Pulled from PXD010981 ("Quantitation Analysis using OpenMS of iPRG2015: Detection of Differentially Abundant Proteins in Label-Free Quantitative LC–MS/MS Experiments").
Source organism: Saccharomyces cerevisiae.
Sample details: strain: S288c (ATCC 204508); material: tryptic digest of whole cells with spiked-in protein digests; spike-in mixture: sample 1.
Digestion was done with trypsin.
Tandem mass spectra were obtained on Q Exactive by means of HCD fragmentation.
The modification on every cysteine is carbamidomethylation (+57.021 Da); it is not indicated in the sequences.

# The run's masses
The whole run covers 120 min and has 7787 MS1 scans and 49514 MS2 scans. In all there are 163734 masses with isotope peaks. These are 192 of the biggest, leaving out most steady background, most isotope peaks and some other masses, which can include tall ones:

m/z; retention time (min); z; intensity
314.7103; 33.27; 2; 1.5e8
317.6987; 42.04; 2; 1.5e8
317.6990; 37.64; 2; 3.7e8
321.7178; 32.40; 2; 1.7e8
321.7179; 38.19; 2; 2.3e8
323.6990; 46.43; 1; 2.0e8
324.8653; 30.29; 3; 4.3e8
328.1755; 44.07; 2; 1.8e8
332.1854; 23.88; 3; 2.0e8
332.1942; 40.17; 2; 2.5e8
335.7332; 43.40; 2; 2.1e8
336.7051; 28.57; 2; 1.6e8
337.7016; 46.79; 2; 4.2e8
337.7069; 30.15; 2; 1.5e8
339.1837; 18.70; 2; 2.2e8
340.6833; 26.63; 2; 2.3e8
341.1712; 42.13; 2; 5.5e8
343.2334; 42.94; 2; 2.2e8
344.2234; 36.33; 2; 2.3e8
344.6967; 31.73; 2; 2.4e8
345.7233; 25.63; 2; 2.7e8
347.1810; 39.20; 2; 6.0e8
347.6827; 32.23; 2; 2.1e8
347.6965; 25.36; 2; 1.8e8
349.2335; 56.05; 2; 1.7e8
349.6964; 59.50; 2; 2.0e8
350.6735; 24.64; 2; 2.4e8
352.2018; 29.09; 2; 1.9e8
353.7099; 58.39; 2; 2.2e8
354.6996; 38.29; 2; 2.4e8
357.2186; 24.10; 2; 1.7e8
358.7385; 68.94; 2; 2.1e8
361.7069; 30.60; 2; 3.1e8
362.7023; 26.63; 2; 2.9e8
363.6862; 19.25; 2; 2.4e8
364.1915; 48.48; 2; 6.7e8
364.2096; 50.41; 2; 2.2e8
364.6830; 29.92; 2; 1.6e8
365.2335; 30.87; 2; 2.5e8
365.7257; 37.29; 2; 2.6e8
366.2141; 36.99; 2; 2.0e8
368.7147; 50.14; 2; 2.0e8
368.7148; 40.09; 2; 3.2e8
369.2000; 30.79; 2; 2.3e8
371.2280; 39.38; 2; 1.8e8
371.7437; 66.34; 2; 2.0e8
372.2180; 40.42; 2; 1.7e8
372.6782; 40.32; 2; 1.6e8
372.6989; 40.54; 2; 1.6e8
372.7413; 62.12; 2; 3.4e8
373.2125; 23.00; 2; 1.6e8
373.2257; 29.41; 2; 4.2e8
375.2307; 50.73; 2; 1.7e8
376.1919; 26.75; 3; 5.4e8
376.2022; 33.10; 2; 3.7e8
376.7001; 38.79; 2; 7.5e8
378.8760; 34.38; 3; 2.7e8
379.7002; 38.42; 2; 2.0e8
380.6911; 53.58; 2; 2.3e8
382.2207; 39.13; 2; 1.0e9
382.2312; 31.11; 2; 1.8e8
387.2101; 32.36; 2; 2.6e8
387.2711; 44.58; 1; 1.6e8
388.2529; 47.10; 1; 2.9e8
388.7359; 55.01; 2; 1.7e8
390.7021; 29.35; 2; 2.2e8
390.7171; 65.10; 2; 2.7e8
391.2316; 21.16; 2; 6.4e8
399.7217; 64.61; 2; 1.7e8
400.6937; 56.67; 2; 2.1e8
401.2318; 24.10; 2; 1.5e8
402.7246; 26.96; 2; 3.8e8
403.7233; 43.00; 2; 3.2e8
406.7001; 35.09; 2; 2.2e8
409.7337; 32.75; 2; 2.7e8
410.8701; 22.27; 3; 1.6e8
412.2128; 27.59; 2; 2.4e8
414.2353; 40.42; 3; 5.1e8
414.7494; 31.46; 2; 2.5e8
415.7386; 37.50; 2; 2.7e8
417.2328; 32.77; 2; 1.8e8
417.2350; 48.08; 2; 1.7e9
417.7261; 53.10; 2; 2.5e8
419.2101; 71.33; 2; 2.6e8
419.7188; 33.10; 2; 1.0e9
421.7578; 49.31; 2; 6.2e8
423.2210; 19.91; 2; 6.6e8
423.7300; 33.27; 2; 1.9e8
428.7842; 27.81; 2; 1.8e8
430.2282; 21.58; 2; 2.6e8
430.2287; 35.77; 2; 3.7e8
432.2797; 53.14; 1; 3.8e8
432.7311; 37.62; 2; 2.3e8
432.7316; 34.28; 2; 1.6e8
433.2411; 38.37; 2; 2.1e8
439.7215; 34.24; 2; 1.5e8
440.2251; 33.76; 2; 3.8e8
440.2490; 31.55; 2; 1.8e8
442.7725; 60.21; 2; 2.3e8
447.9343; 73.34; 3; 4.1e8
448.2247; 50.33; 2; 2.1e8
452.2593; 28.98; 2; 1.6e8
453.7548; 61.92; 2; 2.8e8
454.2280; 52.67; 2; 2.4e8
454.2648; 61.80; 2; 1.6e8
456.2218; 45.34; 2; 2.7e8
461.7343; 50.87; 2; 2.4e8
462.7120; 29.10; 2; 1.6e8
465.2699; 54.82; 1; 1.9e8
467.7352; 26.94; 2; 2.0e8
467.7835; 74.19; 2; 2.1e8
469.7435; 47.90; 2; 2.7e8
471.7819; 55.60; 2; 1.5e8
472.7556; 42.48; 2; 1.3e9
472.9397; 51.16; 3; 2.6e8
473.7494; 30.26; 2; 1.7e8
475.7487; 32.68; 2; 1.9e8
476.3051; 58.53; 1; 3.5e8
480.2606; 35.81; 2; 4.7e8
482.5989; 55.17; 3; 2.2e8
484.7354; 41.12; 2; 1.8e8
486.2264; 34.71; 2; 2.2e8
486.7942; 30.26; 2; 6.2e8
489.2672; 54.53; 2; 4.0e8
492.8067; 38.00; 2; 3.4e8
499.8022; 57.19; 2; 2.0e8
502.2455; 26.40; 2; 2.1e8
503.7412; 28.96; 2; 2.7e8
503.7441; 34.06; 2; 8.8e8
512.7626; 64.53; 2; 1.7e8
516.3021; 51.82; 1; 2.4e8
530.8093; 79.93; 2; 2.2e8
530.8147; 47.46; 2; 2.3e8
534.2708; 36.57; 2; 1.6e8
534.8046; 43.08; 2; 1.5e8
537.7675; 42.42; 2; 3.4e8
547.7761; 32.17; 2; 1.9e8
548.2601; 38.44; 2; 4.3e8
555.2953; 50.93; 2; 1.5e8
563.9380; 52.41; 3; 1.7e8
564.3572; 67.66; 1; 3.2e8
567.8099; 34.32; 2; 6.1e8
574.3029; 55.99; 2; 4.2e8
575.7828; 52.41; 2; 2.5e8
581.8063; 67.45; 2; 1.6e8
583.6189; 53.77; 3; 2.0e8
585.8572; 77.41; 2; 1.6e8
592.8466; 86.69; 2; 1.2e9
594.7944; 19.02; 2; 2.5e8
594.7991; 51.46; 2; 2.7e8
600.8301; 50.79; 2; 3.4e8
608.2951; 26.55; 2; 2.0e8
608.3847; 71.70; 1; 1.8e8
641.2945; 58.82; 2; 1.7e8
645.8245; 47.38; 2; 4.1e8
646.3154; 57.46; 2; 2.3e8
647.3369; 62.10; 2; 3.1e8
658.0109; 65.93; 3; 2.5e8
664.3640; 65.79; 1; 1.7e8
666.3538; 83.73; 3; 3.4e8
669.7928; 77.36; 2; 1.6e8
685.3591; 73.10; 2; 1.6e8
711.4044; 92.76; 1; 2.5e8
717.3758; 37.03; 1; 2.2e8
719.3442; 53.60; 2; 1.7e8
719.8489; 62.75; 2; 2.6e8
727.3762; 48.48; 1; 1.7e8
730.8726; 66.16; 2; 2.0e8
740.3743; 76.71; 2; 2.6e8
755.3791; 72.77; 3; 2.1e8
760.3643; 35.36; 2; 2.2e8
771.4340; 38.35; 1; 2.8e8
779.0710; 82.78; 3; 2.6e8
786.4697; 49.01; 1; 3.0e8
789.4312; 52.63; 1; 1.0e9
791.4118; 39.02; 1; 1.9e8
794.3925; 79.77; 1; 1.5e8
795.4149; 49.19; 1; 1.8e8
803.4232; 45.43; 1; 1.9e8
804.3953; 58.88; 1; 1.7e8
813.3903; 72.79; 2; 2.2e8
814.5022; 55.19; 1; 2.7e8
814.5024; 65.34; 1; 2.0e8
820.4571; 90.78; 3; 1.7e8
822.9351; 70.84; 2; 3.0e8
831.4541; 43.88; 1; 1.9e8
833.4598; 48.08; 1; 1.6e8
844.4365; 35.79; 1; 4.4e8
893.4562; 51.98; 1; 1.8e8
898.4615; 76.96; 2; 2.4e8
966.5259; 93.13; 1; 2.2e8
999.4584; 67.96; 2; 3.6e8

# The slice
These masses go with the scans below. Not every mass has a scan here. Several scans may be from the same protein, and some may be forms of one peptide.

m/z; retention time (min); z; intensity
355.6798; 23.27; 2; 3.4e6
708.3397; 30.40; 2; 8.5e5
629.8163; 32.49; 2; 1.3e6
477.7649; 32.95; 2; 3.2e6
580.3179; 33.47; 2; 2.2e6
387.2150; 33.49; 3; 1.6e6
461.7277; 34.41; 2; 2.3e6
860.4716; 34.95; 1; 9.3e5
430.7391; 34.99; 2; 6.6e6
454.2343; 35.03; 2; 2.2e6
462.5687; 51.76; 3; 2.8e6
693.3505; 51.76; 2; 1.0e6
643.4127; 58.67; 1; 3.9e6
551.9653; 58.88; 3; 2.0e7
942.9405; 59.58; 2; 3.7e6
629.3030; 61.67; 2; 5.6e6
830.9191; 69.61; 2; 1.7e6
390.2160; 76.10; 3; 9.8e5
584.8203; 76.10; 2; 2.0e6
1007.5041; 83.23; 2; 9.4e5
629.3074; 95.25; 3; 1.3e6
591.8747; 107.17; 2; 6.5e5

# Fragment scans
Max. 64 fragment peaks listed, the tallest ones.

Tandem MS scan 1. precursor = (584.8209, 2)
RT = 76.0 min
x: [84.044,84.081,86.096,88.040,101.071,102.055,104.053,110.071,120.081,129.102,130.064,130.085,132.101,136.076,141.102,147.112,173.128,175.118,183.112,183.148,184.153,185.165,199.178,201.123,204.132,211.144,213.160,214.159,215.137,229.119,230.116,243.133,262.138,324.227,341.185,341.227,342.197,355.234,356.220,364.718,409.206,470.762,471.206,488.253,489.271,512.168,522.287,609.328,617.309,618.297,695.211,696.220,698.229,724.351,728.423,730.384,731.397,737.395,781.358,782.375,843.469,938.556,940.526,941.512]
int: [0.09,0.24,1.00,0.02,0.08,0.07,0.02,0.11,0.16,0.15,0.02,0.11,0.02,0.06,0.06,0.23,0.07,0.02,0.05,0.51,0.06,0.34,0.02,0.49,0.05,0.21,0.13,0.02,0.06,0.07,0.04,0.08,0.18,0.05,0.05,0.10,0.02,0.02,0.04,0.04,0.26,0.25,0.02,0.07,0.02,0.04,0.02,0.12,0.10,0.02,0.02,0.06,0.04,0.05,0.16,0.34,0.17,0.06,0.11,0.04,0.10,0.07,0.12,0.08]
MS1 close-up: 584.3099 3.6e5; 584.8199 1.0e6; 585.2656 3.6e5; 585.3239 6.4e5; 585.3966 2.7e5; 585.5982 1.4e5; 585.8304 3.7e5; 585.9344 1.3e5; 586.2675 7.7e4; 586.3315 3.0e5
Explained peaks: 147.112 [y_1], 204.132 [y_2], 488.253 [y_4], 617.309 [y_5], 730.384 [y_6], 843.469 [y_7], 940.526 [y_8], 470.762 [y_8^2], 229.119 [b_2], 129.102 [y_1-H2O], 130.085 [y_1-NH3], 88.040 [a_1], 201.123 [a_2], 183.148 [internal LP-CO], 211.144 [internal LP], 215.137 [internal LE-CO], 243.133 [internal LE], 324.227 [internal LPI], 737.395 [internal PILEFH], 84.044 [immonium E-H2O], 84.081 [immonium K-NH3], 86.096 [immonium L/I], 102.055 [immonium E], 110.071 [immonium H], 120.081 [immonium F], 184.153 [internal LP-CO+i]
Interpretation: DLPILEFHGK (confident, 99%)
From: ATP-dependent RNA helicase MSS116, mitochondrial (MSS116, P15424)

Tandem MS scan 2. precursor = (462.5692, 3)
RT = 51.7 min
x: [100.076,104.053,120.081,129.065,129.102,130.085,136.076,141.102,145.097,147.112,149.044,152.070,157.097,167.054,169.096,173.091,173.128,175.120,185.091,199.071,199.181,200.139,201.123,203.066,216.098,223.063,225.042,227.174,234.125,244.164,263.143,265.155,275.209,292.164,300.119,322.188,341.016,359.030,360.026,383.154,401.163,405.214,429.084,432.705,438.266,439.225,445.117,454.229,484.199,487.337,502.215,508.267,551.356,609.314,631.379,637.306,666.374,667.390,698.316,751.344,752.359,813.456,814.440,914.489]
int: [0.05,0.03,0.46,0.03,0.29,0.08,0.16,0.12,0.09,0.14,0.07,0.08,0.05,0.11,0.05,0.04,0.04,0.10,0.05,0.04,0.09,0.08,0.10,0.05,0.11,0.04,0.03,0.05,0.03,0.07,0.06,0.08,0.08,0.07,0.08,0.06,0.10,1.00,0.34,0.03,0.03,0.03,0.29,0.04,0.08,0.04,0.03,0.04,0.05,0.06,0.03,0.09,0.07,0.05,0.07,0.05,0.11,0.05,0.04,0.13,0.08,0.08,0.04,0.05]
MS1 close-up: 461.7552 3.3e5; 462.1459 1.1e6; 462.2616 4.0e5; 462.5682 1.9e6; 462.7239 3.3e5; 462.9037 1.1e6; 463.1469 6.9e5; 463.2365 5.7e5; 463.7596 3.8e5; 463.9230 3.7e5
Explained peaks: 147.112 [y_1], 275.209 [y_2], 438.266 [y_3], 551.356 [y_4], 666.374 [y_5], 813.456 [y_6], 914.489 [y_7], 508.267 [y_8^2], 609.314 [y_10^2], 169.096 [b_2], 129.102 [y_1-H2O], 130.085 [y_1-NH3], 141.102 [a_2], 300.119 [internal PSD], 401.163 [internal PSDT], 502.215 [internal PSDTT], 120.081 [immonium F], 136.076 [immonium Y]
Interpretation: APSDTTFDLYKK (confident, 99%)
From: DNA-directed RNA polymerase I subunit RPA49 (RPA49, Q01080)

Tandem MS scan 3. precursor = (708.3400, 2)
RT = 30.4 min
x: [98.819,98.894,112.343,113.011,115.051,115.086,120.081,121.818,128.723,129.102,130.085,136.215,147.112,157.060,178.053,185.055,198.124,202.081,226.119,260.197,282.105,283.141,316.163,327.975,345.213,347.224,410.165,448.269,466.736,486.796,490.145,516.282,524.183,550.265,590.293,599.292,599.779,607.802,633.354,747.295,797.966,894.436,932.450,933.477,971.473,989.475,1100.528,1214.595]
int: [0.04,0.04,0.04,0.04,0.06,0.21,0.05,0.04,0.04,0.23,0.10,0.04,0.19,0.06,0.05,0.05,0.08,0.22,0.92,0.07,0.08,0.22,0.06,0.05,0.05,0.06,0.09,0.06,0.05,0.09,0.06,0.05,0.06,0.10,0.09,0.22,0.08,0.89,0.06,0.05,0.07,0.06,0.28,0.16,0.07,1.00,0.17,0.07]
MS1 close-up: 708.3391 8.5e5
Explained peaks: 147.112 [y_1], 260.197 [y_2], 347.224 [y_3], 448.269 [y_4], 633.354 [y_6], 466.736 [y_9^2], 989.475 [y_10], 1214.595 [y_12], 607.802 [y_12^2], 202.081 [b_2], 129.102 [y_1-H2O], 130.085 [y_1-NH3], 971.473 [y_10-H2O], 1100.528 [y_11-NH3], 550.265 [y_11-H2O^2], 599.292 [y_12-NH3^2], 185.055 [b_2-NH3], 282.105 [b_3-NH3], 410.165 [b_4-NH3], 198.124 [internal PQ-CO], 226.119 [internal PQ], 283.141 [internal PQG]
Interpretation: SNPQGPSDNATSIK (confident, 99%)
From: UBX domain-containing protein 4 (UBX4, P54730)

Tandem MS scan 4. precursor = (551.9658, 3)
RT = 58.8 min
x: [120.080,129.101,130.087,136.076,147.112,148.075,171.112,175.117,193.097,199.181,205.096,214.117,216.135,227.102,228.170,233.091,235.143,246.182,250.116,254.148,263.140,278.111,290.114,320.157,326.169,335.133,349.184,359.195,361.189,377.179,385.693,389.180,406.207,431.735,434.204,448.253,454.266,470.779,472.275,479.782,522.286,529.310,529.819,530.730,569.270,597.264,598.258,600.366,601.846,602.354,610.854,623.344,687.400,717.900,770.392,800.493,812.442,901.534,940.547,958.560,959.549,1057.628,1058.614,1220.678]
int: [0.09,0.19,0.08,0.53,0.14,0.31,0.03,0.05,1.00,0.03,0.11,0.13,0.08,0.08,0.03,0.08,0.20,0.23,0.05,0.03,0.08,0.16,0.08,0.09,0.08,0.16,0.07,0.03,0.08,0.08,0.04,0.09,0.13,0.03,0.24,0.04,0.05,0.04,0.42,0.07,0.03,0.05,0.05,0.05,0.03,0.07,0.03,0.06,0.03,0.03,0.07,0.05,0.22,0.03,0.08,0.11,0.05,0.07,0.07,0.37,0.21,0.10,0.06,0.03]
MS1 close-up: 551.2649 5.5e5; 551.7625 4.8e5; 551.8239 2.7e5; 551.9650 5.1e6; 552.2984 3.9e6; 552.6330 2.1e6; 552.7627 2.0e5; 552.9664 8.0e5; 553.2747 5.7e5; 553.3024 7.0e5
Explained peaks: -
Interpretation: unassigned

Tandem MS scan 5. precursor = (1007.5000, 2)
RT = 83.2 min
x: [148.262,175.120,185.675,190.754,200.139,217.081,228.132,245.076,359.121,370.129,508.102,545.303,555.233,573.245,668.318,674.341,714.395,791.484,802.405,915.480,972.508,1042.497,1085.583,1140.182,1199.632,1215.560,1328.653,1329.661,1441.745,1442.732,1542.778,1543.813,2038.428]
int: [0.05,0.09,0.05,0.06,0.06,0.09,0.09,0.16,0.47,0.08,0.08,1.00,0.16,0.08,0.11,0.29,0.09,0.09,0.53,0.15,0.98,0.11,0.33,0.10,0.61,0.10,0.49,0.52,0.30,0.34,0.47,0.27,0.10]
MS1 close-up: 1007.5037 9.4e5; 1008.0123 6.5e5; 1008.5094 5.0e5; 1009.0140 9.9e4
Explained peaks: 175.120 [y_1], 545.303 [y_5], 674.341 [y_6], 802.405 [y_7], 915.480 [y_8], 972.508 [y_9], 1085.583 [y_10], 1199.632 [y_11], 1441.745 [y_13], 245.076 [b_2], 359.121 [b_3], 573.245 [b_5], 1042.497 [b_9], 555.233 [b_5-H2O], 668.318 [b_6-H2O], 217.081 [a_2], 200.139 [internal NL-CO], 228.132 [internal NL]
Interpretation: DENLTLENLGIQEPSSVR (fairly confident, 90%)
From: UBX domain-containing protein 4 (UBX4, P54730)

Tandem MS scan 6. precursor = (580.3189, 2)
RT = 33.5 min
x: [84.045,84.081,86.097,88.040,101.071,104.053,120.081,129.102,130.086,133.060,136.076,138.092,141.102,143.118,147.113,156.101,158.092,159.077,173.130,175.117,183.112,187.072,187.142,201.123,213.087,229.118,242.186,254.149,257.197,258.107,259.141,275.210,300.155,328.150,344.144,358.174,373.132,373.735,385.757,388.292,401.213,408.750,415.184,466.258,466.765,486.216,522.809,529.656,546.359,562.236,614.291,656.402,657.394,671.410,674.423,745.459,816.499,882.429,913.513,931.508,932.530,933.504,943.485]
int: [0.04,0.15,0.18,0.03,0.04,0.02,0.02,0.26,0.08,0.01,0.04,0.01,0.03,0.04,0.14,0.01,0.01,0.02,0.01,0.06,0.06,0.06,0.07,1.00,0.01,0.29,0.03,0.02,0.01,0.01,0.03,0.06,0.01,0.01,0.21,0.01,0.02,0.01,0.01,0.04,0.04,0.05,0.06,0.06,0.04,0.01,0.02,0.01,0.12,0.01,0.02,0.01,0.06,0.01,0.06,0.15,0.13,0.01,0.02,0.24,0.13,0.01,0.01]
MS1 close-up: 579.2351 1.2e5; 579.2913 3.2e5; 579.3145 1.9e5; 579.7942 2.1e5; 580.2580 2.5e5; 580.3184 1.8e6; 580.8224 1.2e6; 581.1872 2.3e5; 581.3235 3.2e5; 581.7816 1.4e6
Explained peaks: 147.113 [y_1], 275.210 [y_2], 388.292 [y_3], 546.359 [y_5], 674.423 [y_6], 745.459 [y_7], 816.499 [y_8], 408.750 [y_8^2], 931.508 [y_9], 466.258 [y_9^2], 522.809 [y_10^2], 229.118 [b_2], 344.144 [b_3], 415.184 [b_4], 486.216 [b_5], 129.102 [y_1-H2O], 130.086 [y_1-NH3], 257.197 [y_2-H2O], 656.402 [y_6-H2O], 657.394 [y_6-NH3], 913.513 [y_9-H2O], 88.040 [a_1], 201.123 [a_2], 159.077 [internal GT], 187.072 [internal DA], 242.186 [internal LK], 258.107 [internal DAA], 300.155 [internal LDA], 358.174 [internal AQGT], 84.045 [immonium Q-NH3], 84.081 [immonium K-NH3], 86.097 [immonium L/I], 101.071 [immonium Q]
Interpretation: DLDAAQGTLKK (confident, 99%)
From: Essential nuclear protein 1 (ENP1, P38333)

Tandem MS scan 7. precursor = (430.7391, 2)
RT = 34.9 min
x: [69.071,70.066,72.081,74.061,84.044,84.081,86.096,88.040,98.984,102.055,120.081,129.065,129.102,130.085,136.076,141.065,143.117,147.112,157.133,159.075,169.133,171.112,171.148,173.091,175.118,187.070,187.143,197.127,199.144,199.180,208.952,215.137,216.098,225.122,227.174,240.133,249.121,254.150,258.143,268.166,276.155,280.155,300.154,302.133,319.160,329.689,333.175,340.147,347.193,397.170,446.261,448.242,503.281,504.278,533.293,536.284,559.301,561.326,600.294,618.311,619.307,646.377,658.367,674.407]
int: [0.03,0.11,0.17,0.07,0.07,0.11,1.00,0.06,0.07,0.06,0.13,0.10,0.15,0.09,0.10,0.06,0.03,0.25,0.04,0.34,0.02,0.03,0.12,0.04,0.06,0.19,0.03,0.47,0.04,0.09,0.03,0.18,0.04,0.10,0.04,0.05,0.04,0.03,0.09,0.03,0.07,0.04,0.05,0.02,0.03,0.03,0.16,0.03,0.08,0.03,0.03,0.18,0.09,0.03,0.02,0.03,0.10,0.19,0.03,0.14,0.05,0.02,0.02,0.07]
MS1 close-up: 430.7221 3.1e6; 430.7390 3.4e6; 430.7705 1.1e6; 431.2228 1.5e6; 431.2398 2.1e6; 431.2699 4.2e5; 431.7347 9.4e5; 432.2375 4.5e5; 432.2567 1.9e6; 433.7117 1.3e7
Explained peaks: 147.112 [y_1], 276.155 [y_2], 347.193 [y_3], 448.242 [y_4], 561.326 [y_5], 674.407 [y_6], 187.070 [b_2], 300.154 [b_3], 129.102 [y_1-H2O], 130.085 [y_1-NH3], 258.143 [y_2-H2O], 88.040 [a_1], 159.075 [a_2], 173.091 [internal TA], 187.143 [internal IT-CO], 197.127 [internal IT-H2O], 199.180 [internal II-CO], 215.137 [internal IT], 227.174 [internal II], 302.133 [internal TAE], 74.061 [immonium T], 84.044 [immonium E-H2O], 84.081 [immonium K-NH3], 86.096 [immonium L/I], 102.055 [immonium E]
Interpretation: DAIITAEK (confident, 99%)
From: m7GpppX diphosphatase (DCS1, Q06151)

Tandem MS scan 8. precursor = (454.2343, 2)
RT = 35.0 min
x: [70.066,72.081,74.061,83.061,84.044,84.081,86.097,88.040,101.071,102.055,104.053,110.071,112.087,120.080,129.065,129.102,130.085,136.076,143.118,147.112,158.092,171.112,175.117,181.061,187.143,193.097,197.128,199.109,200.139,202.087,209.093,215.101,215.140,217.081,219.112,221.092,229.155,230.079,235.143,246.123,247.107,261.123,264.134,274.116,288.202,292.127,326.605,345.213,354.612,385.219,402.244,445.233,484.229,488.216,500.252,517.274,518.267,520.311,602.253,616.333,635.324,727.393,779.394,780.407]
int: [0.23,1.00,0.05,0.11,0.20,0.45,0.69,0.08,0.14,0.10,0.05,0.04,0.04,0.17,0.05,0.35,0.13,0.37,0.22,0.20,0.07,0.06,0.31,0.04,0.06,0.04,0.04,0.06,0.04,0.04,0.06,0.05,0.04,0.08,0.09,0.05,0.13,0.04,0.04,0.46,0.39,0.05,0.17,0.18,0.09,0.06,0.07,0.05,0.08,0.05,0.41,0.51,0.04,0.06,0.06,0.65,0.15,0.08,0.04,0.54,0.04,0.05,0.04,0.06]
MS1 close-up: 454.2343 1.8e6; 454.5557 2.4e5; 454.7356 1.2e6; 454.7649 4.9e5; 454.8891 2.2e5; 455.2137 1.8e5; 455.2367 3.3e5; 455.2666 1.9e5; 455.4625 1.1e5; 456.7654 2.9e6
Explained peaks: 175.117 [y_1], 288.202 [y_2], 402.244 [y_3], 517.274 [y_4], 616.333 [y_5], 779.394 [y_6], 292.127 [b_2], 158.092 [y_1-NH3], 385.219 [y_3-NH3], 274.116 [b_2-H2O], 488.216 [b_4-H2O], 602.253 [b_5-H2O], 101.071 [a_1], 264.134 [a_2], 445.233 [prec-H2O^2], 215.101 [internal VD], 72.081 [immonium V], 84.044 [immonium Q-NH3], 86.097 [immonium L/I], 88.040 [immonium D], 112.087 [immonium R-NH3], 136.076 [immonium Y]
Interpretation: QYVDNIR (confident, 99%)
From: ATP-dependent permease PDR12 (PDR12, Q02785)

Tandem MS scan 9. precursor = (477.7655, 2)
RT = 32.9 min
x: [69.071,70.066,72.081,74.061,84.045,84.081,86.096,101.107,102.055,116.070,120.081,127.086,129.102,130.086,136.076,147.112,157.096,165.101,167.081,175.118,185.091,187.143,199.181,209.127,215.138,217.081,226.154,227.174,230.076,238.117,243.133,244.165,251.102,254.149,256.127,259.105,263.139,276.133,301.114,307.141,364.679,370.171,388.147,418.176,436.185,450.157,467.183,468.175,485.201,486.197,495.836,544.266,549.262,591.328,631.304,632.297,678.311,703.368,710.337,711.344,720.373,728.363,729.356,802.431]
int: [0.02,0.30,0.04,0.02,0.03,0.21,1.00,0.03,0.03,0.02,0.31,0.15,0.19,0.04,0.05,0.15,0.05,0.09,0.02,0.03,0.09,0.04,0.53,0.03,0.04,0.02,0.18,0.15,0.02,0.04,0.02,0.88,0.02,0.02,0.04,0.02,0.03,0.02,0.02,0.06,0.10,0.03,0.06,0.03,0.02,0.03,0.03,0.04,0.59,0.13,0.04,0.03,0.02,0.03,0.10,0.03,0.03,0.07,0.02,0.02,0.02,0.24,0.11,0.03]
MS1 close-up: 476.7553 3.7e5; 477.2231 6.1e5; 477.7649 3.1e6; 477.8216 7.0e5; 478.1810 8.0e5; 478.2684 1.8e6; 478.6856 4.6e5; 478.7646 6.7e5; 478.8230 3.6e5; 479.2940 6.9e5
Explained peaks: 147.112 [y_1], 244.165 [y_2], 544.266 [y_5], 631.304 [y_6], 728.363 [y_7], 364.679 [y_7^2], 227.174 [b_2], 129.102 [y_1-H2O], 130.086 [y_1-NH3], 226.154 [y_2-H2O], 710.337 [y_7-H2O], 199.181 [a_2], 157.096 [internal PS-CO], 167.081 [internal PS-H2O], 185.091 [internal PS], 230.076 [internal ND], 238.117 [internal PSA-H2O], 256.127 [internal PSA], 301.114 [internal AND], 370.171 [internal PSAN], 388.147 [internal SAND], 485.201 [internal PSAND], 70.066 [immonium P], 84.081 [immonium K-NH3], 86.096 [immonium L/I], 101.107 [immonium K]
Interpretation: ILPSANDPK (confident, 99%)
From: Large ribosomal subunit protein mL50 (MRPL13, Q02204)

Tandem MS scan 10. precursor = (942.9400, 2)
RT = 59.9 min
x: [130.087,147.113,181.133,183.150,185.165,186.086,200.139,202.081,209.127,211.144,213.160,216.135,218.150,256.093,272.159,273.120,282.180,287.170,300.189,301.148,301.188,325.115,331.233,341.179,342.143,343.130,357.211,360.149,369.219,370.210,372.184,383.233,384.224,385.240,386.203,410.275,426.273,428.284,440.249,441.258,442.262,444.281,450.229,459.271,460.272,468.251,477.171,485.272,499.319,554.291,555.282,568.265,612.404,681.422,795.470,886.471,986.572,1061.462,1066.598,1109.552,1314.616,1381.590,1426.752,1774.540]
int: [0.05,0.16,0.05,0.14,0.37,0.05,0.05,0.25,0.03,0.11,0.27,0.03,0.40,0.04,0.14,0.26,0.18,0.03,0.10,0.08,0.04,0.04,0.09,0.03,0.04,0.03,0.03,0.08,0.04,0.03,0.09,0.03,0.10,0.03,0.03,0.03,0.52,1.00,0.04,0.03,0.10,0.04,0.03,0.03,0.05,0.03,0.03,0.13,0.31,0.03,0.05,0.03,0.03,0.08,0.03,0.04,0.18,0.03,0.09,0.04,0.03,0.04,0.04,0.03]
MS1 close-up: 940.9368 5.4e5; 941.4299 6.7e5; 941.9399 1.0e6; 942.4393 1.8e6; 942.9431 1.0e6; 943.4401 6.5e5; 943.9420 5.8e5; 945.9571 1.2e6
Explained peaks: -
Interpretation: no confident match

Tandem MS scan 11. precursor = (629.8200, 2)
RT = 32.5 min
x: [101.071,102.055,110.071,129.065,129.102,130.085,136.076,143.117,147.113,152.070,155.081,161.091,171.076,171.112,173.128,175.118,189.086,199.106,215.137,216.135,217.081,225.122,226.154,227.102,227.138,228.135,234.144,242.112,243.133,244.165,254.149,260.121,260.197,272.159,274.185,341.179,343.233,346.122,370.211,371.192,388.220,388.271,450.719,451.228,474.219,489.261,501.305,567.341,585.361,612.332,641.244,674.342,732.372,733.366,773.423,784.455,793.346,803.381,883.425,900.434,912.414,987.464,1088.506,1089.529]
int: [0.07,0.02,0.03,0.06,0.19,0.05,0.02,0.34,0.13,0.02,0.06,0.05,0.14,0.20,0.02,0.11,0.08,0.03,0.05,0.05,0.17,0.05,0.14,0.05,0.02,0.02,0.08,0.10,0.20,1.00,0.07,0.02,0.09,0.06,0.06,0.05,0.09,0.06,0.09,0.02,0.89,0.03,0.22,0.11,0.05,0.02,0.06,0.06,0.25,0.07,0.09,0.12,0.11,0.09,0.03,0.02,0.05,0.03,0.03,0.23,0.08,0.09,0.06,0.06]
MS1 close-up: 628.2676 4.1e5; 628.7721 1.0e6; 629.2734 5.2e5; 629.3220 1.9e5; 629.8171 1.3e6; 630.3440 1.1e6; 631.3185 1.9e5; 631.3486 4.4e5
Explained peaks: 147.113 [y_1], 260.197 [y_2], 489.261 [y_4], 674.342 [y_6], 803.381 [y_7], 900.434 [y_8], 450.719 [y_8^2], 987.464 [y_9], 1088.506 [y_10], 171.112 [b_2], 272.159 [b_3], 129.102 [y_1-H2O], 130.085 [y_1-NH3], 883.425 [y_8-NH3], 254.149 [b_3-H2O], 341.179 [b_4-H2O], 143.117 [a_2], 244.165 [a_3], 641.244 [internal PEGQND], 101.071 [immonium Q], 102.055 [immonium E]
Interpretation: AVTSPEGQNDLK (fairly confident, 90%)
From: Branchpoint-bridging protein (MSL5, Q12186)

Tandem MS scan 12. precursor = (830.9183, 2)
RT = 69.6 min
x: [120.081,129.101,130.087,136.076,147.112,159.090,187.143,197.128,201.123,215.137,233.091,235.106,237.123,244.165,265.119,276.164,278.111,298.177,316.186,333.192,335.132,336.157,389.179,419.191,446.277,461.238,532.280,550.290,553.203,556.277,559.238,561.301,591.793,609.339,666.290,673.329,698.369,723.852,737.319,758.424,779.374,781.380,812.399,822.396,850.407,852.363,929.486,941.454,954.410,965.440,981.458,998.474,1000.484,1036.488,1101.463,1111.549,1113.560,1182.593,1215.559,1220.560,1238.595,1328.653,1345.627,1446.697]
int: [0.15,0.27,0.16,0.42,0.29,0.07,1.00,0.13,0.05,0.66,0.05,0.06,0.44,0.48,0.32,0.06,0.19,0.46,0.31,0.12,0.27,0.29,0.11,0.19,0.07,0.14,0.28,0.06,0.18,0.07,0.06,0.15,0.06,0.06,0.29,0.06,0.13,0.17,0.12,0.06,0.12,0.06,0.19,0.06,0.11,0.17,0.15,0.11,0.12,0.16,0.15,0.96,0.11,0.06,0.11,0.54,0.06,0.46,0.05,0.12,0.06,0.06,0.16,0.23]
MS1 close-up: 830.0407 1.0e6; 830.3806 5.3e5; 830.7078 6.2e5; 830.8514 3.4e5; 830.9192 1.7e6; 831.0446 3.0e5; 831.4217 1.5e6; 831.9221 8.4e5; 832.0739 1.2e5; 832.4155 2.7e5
Explained peaks: 147.112 [y_1], 333.192 [y_2], 446.277 [y_3], 561.301 [y_4], 698.369 [y_5], 812.399 [y_6], 941.454 [y_7], 998.474 [y_8], 1111.549 [y_9], 556.277 [y_9^2], 1182.593 [y_10], 591.793 [y_10^2], 1345.627 [y_11], 673.329 [y_11^2], 1446.697 [y_12], 723.852 [y_12^2], 215.137 [b_2], 316.186 [b_3], 550.290 [b_5], 1215.559 [b_11], 1328.653 [b_12], 129.101 [y_1-H2O], 130.087 [y_1-NH3], 981.458 [y_8-NH3], 197.128 [b_2-H2O], 298.177 [b_3-H2O], 461.238 [b_4-H2O], 532.280 [b_5-H2O], 187.143 [a_2], 822.396 [prec-NH3^2], 235.106 [internal YA], 237.123 [internal TY-CO], 265.119 [internal TY], 336.157 [internal TYA], 136.076 [immonium Y], 159.090 [immonium W]
Interpretation: TITYAIGENHDLWK (confident, 99%)
From: m7GpppX diphosphatase (DCS1, Q06151)

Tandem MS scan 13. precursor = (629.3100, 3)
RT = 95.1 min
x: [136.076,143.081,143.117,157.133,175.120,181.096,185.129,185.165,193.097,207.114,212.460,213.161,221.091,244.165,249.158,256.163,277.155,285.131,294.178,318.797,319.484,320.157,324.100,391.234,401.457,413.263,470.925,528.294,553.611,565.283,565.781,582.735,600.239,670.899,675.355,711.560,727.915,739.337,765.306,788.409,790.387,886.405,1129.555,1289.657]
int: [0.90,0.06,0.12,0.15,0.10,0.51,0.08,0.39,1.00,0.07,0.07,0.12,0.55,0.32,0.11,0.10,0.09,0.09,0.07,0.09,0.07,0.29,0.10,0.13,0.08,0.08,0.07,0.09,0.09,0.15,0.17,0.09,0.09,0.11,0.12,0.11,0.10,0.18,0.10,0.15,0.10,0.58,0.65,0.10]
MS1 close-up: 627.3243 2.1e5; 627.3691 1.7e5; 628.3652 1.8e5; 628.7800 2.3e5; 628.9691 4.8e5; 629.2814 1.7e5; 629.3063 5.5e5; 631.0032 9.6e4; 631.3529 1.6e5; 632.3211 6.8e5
Explained peaks: 244.165 [y_2], 391.234 [y_3], 528.294 [y_4], 675.355 [y_5], 790.387 [y_6], 1129.555 [y_9], 565.283 [y_9^2], 221.091 [b_2], 320.157 [b_3], 193.097 [a_2], 185.165 [internal VI-CO], 213.161 [internal VI], 249.158 [internal IY-CO], 277.155 [internal IY], 285.131 [internal FH], 324.100 [internal YC], 739.337 [internal PELDFH], 136.076 [immonium Y], 565.781 [y_9^2+i]
Interpretation: GYVIYCPELDFHFPK picked at isotope +1 (confident, 99%)
From: ATP-dependent permease PDR12 (PDR12, Q02785)

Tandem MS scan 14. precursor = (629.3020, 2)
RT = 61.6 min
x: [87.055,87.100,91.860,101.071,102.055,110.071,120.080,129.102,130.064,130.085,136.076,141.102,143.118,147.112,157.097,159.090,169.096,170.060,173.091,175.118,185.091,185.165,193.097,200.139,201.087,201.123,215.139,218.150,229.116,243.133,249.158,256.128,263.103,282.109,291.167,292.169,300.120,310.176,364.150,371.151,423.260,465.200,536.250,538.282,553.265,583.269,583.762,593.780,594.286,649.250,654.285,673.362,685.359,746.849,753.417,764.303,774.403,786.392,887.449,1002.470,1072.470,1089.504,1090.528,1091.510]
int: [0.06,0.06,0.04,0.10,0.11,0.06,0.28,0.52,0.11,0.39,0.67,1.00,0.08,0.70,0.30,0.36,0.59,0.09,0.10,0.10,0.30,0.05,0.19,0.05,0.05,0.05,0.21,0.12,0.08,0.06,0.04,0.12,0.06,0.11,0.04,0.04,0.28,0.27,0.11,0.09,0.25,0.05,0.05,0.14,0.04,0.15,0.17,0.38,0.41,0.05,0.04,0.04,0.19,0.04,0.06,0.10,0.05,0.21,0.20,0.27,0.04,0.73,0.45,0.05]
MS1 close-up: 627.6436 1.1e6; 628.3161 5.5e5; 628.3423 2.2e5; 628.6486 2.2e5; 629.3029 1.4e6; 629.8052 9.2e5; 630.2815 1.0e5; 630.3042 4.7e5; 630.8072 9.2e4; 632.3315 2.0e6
Against scan 2, the neutral mass is about 128.10 Da lighter. Recurring here: scan 2's b_2 and y_1. Shifted by that mass: that scan's y_3 to 310.176 (y_2 here), y_4 to 423.260 (y_3 here), y_5 to 538.282 (y_4 here), y_6 to 685.359 (y_5 here), y_7 to 786.392 (y_6 here).
Explained peaks: 147.112 [y_1], 310.176 [y_2], 423.260 [y_3], 538.282 [y_4], 685.359 [y_5], 786.392 [y_6], 887.449 [y_7], 1002.470 [y_8], 1089.504 [y_9], 593.780 [y_10^2], 169.096 [b_2], 256.128 [b_3], 371.151 [b_4], 129.102 [y_1-H2O], 130.085 [y_1-NH3], 1072.470 [y_9-NH3], 536.250 [y_9-H2O^2], 141.102 [a_2], 157.097 [internal PS-CO], 185.091 [internal PS], 201.123 [internal DL-CO], 229.116 [internal DL], 263.103 [internal FD], 282.109 [internal PSD-H2O], 300.120 [internal PSD], 364.150 [internal TFD], 120.080 [immonium F], 136.076 [immonium Y], 594.286 [y_10^2+i]
Interpretation: APSDTTFDLYK (confident, 99%)
From: DNA-directed RNA polymerase I subunit RPA49 (RPA49, Q01080)

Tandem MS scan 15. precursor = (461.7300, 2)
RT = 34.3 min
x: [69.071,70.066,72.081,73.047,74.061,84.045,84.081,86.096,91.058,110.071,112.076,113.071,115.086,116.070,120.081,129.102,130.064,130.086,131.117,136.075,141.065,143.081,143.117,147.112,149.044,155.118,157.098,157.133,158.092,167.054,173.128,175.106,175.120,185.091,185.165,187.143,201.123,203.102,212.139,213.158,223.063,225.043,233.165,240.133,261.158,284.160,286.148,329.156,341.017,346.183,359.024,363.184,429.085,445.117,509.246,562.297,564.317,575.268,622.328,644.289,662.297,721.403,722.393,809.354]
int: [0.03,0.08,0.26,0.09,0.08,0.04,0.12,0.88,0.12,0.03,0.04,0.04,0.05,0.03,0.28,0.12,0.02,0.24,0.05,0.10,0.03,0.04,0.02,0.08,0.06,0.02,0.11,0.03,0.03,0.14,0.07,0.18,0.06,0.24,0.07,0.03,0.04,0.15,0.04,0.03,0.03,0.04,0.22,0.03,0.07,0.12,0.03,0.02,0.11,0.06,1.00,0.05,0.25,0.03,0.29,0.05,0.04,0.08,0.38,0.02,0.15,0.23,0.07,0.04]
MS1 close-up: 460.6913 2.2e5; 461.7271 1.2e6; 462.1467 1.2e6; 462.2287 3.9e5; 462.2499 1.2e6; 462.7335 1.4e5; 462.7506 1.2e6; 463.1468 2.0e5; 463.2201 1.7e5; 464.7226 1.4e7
Explained peaks: 147.112 [y_1], 363.184 [y_3], 575.268 [y_5], 662.297 [y_6], 809.354 [y_7], 261.158 [b_2], 129.102 [y_1-H2O], 130.086 [y_1-NH3], 644.289 [y_6-H2O], 233.165 [a_2], 70.066 [immonium P], 84.045 [immonium E-H2O], 84.081 [immonium K-NH3], 86.096 [immonium L/I], 120.081 [immonium F]
Interpretation: IFSPDSEK (confident, 99%)
From: ATP-dependent (S)-NAD(P)H-hydrate dehydratase (NNR2, P36059)

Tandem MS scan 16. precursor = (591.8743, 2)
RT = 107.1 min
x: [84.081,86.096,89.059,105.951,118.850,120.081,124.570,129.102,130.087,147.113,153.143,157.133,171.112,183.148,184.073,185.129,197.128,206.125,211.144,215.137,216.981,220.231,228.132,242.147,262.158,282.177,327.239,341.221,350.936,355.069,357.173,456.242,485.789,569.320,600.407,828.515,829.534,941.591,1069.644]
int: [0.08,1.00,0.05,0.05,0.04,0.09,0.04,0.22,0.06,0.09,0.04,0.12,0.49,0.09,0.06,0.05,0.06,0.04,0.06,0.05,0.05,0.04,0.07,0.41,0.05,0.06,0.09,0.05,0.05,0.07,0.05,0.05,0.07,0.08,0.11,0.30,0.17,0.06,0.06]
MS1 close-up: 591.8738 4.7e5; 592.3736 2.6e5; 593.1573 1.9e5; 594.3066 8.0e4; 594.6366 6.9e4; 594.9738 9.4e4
Explained peaks: 147.113 [y_1], 600.407 [y_5], 828.515 [y_7], 941.591 [y_8], 1069.644 [y_10], 171.112 [b_2], 242.147 [b_3], 129.102 [y_1-H2O], 130.087 [y_1-NH3], 157.133 [internal AI-CO], 185.129 [internal AI], 228.132 [internal VQ], 357.173 [internal GAID], 456.242 [internal DIVQ], 84.081 [immonium K-NH3], 86.096 [immonium L/I]
Interpretation: LGAIDIVQLLK (confident, 99%)
From: Serine/threonine-protein kinase RIM15 (RIM15, P43565)

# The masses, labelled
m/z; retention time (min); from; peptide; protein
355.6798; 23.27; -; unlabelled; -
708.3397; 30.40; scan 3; SNPQGPSDNATSIK; UBX4
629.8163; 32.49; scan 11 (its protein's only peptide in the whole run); AVTSPEGQNDLK; MSL5 (rests on one peptide)
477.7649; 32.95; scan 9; ILPSANDPK; MRPL13
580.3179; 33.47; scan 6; DLDAAQGTLKK; ENP1
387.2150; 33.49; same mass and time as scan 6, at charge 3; DLDAAQGTLKK; ENP1
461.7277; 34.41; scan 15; IFSPDSEK; NNR2
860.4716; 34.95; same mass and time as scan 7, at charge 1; DAIITAEK; DCS1
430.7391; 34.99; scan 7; DAIITAEK; DCS1
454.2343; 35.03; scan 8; QYVDNIR; PDR12
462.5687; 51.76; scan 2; APSDTTFDLYKK; RPA49
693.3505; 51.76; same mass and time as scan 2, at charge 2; APSDTTFDLYKK; RPA49
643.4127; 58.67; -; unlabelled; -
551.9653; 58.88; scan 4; unlabelled; -
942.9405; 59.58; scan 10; unlabelled; -
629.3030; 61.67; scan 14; APSDTTFDLYK; RPA49
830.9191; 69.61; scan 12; TITYAIGENHDLWK; DCS1
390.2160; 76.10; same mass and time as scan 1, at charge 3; DLPILEFHGK; MSS116
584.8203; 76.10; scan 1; DLPILEFHGK; MSS116
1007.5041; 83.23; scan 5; DENLTLENLGIQEPSSVR; UBX4
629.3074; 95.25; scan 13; GYVIYCPELDFHFPK picked at isotope +1; PDR12
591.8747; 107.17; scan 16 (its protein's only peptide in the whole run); LGAIDIVQLLK; RIM15 (rests on one peptide)

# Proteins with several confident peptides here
- Scans 2 and 14: 2 peptides of DNA-directed RNA polymerase I subunit RPA49 (RPA49, Q01080). These scans cover residues 32-43 of its 415 residues.
- Scans 3 and 5: 2 peptides of UBX domain-containing protein 4 (UBX4, P54730). These scans cover residues 146-163 and 388-401 of its 416 residues.
- Scans 7 and 12: 2 peptides of m7GpppX diphosphatase (DCS1, Q06151). These scans cover residues 40-47 and 310-323 of its 350 residues.
- Scans 8 and 13: 2 peptides of ATP-dependent permease PDR12 (PDR12, Q02785). These scans cover residues 224-238 and 265-271 of its 1511 residues.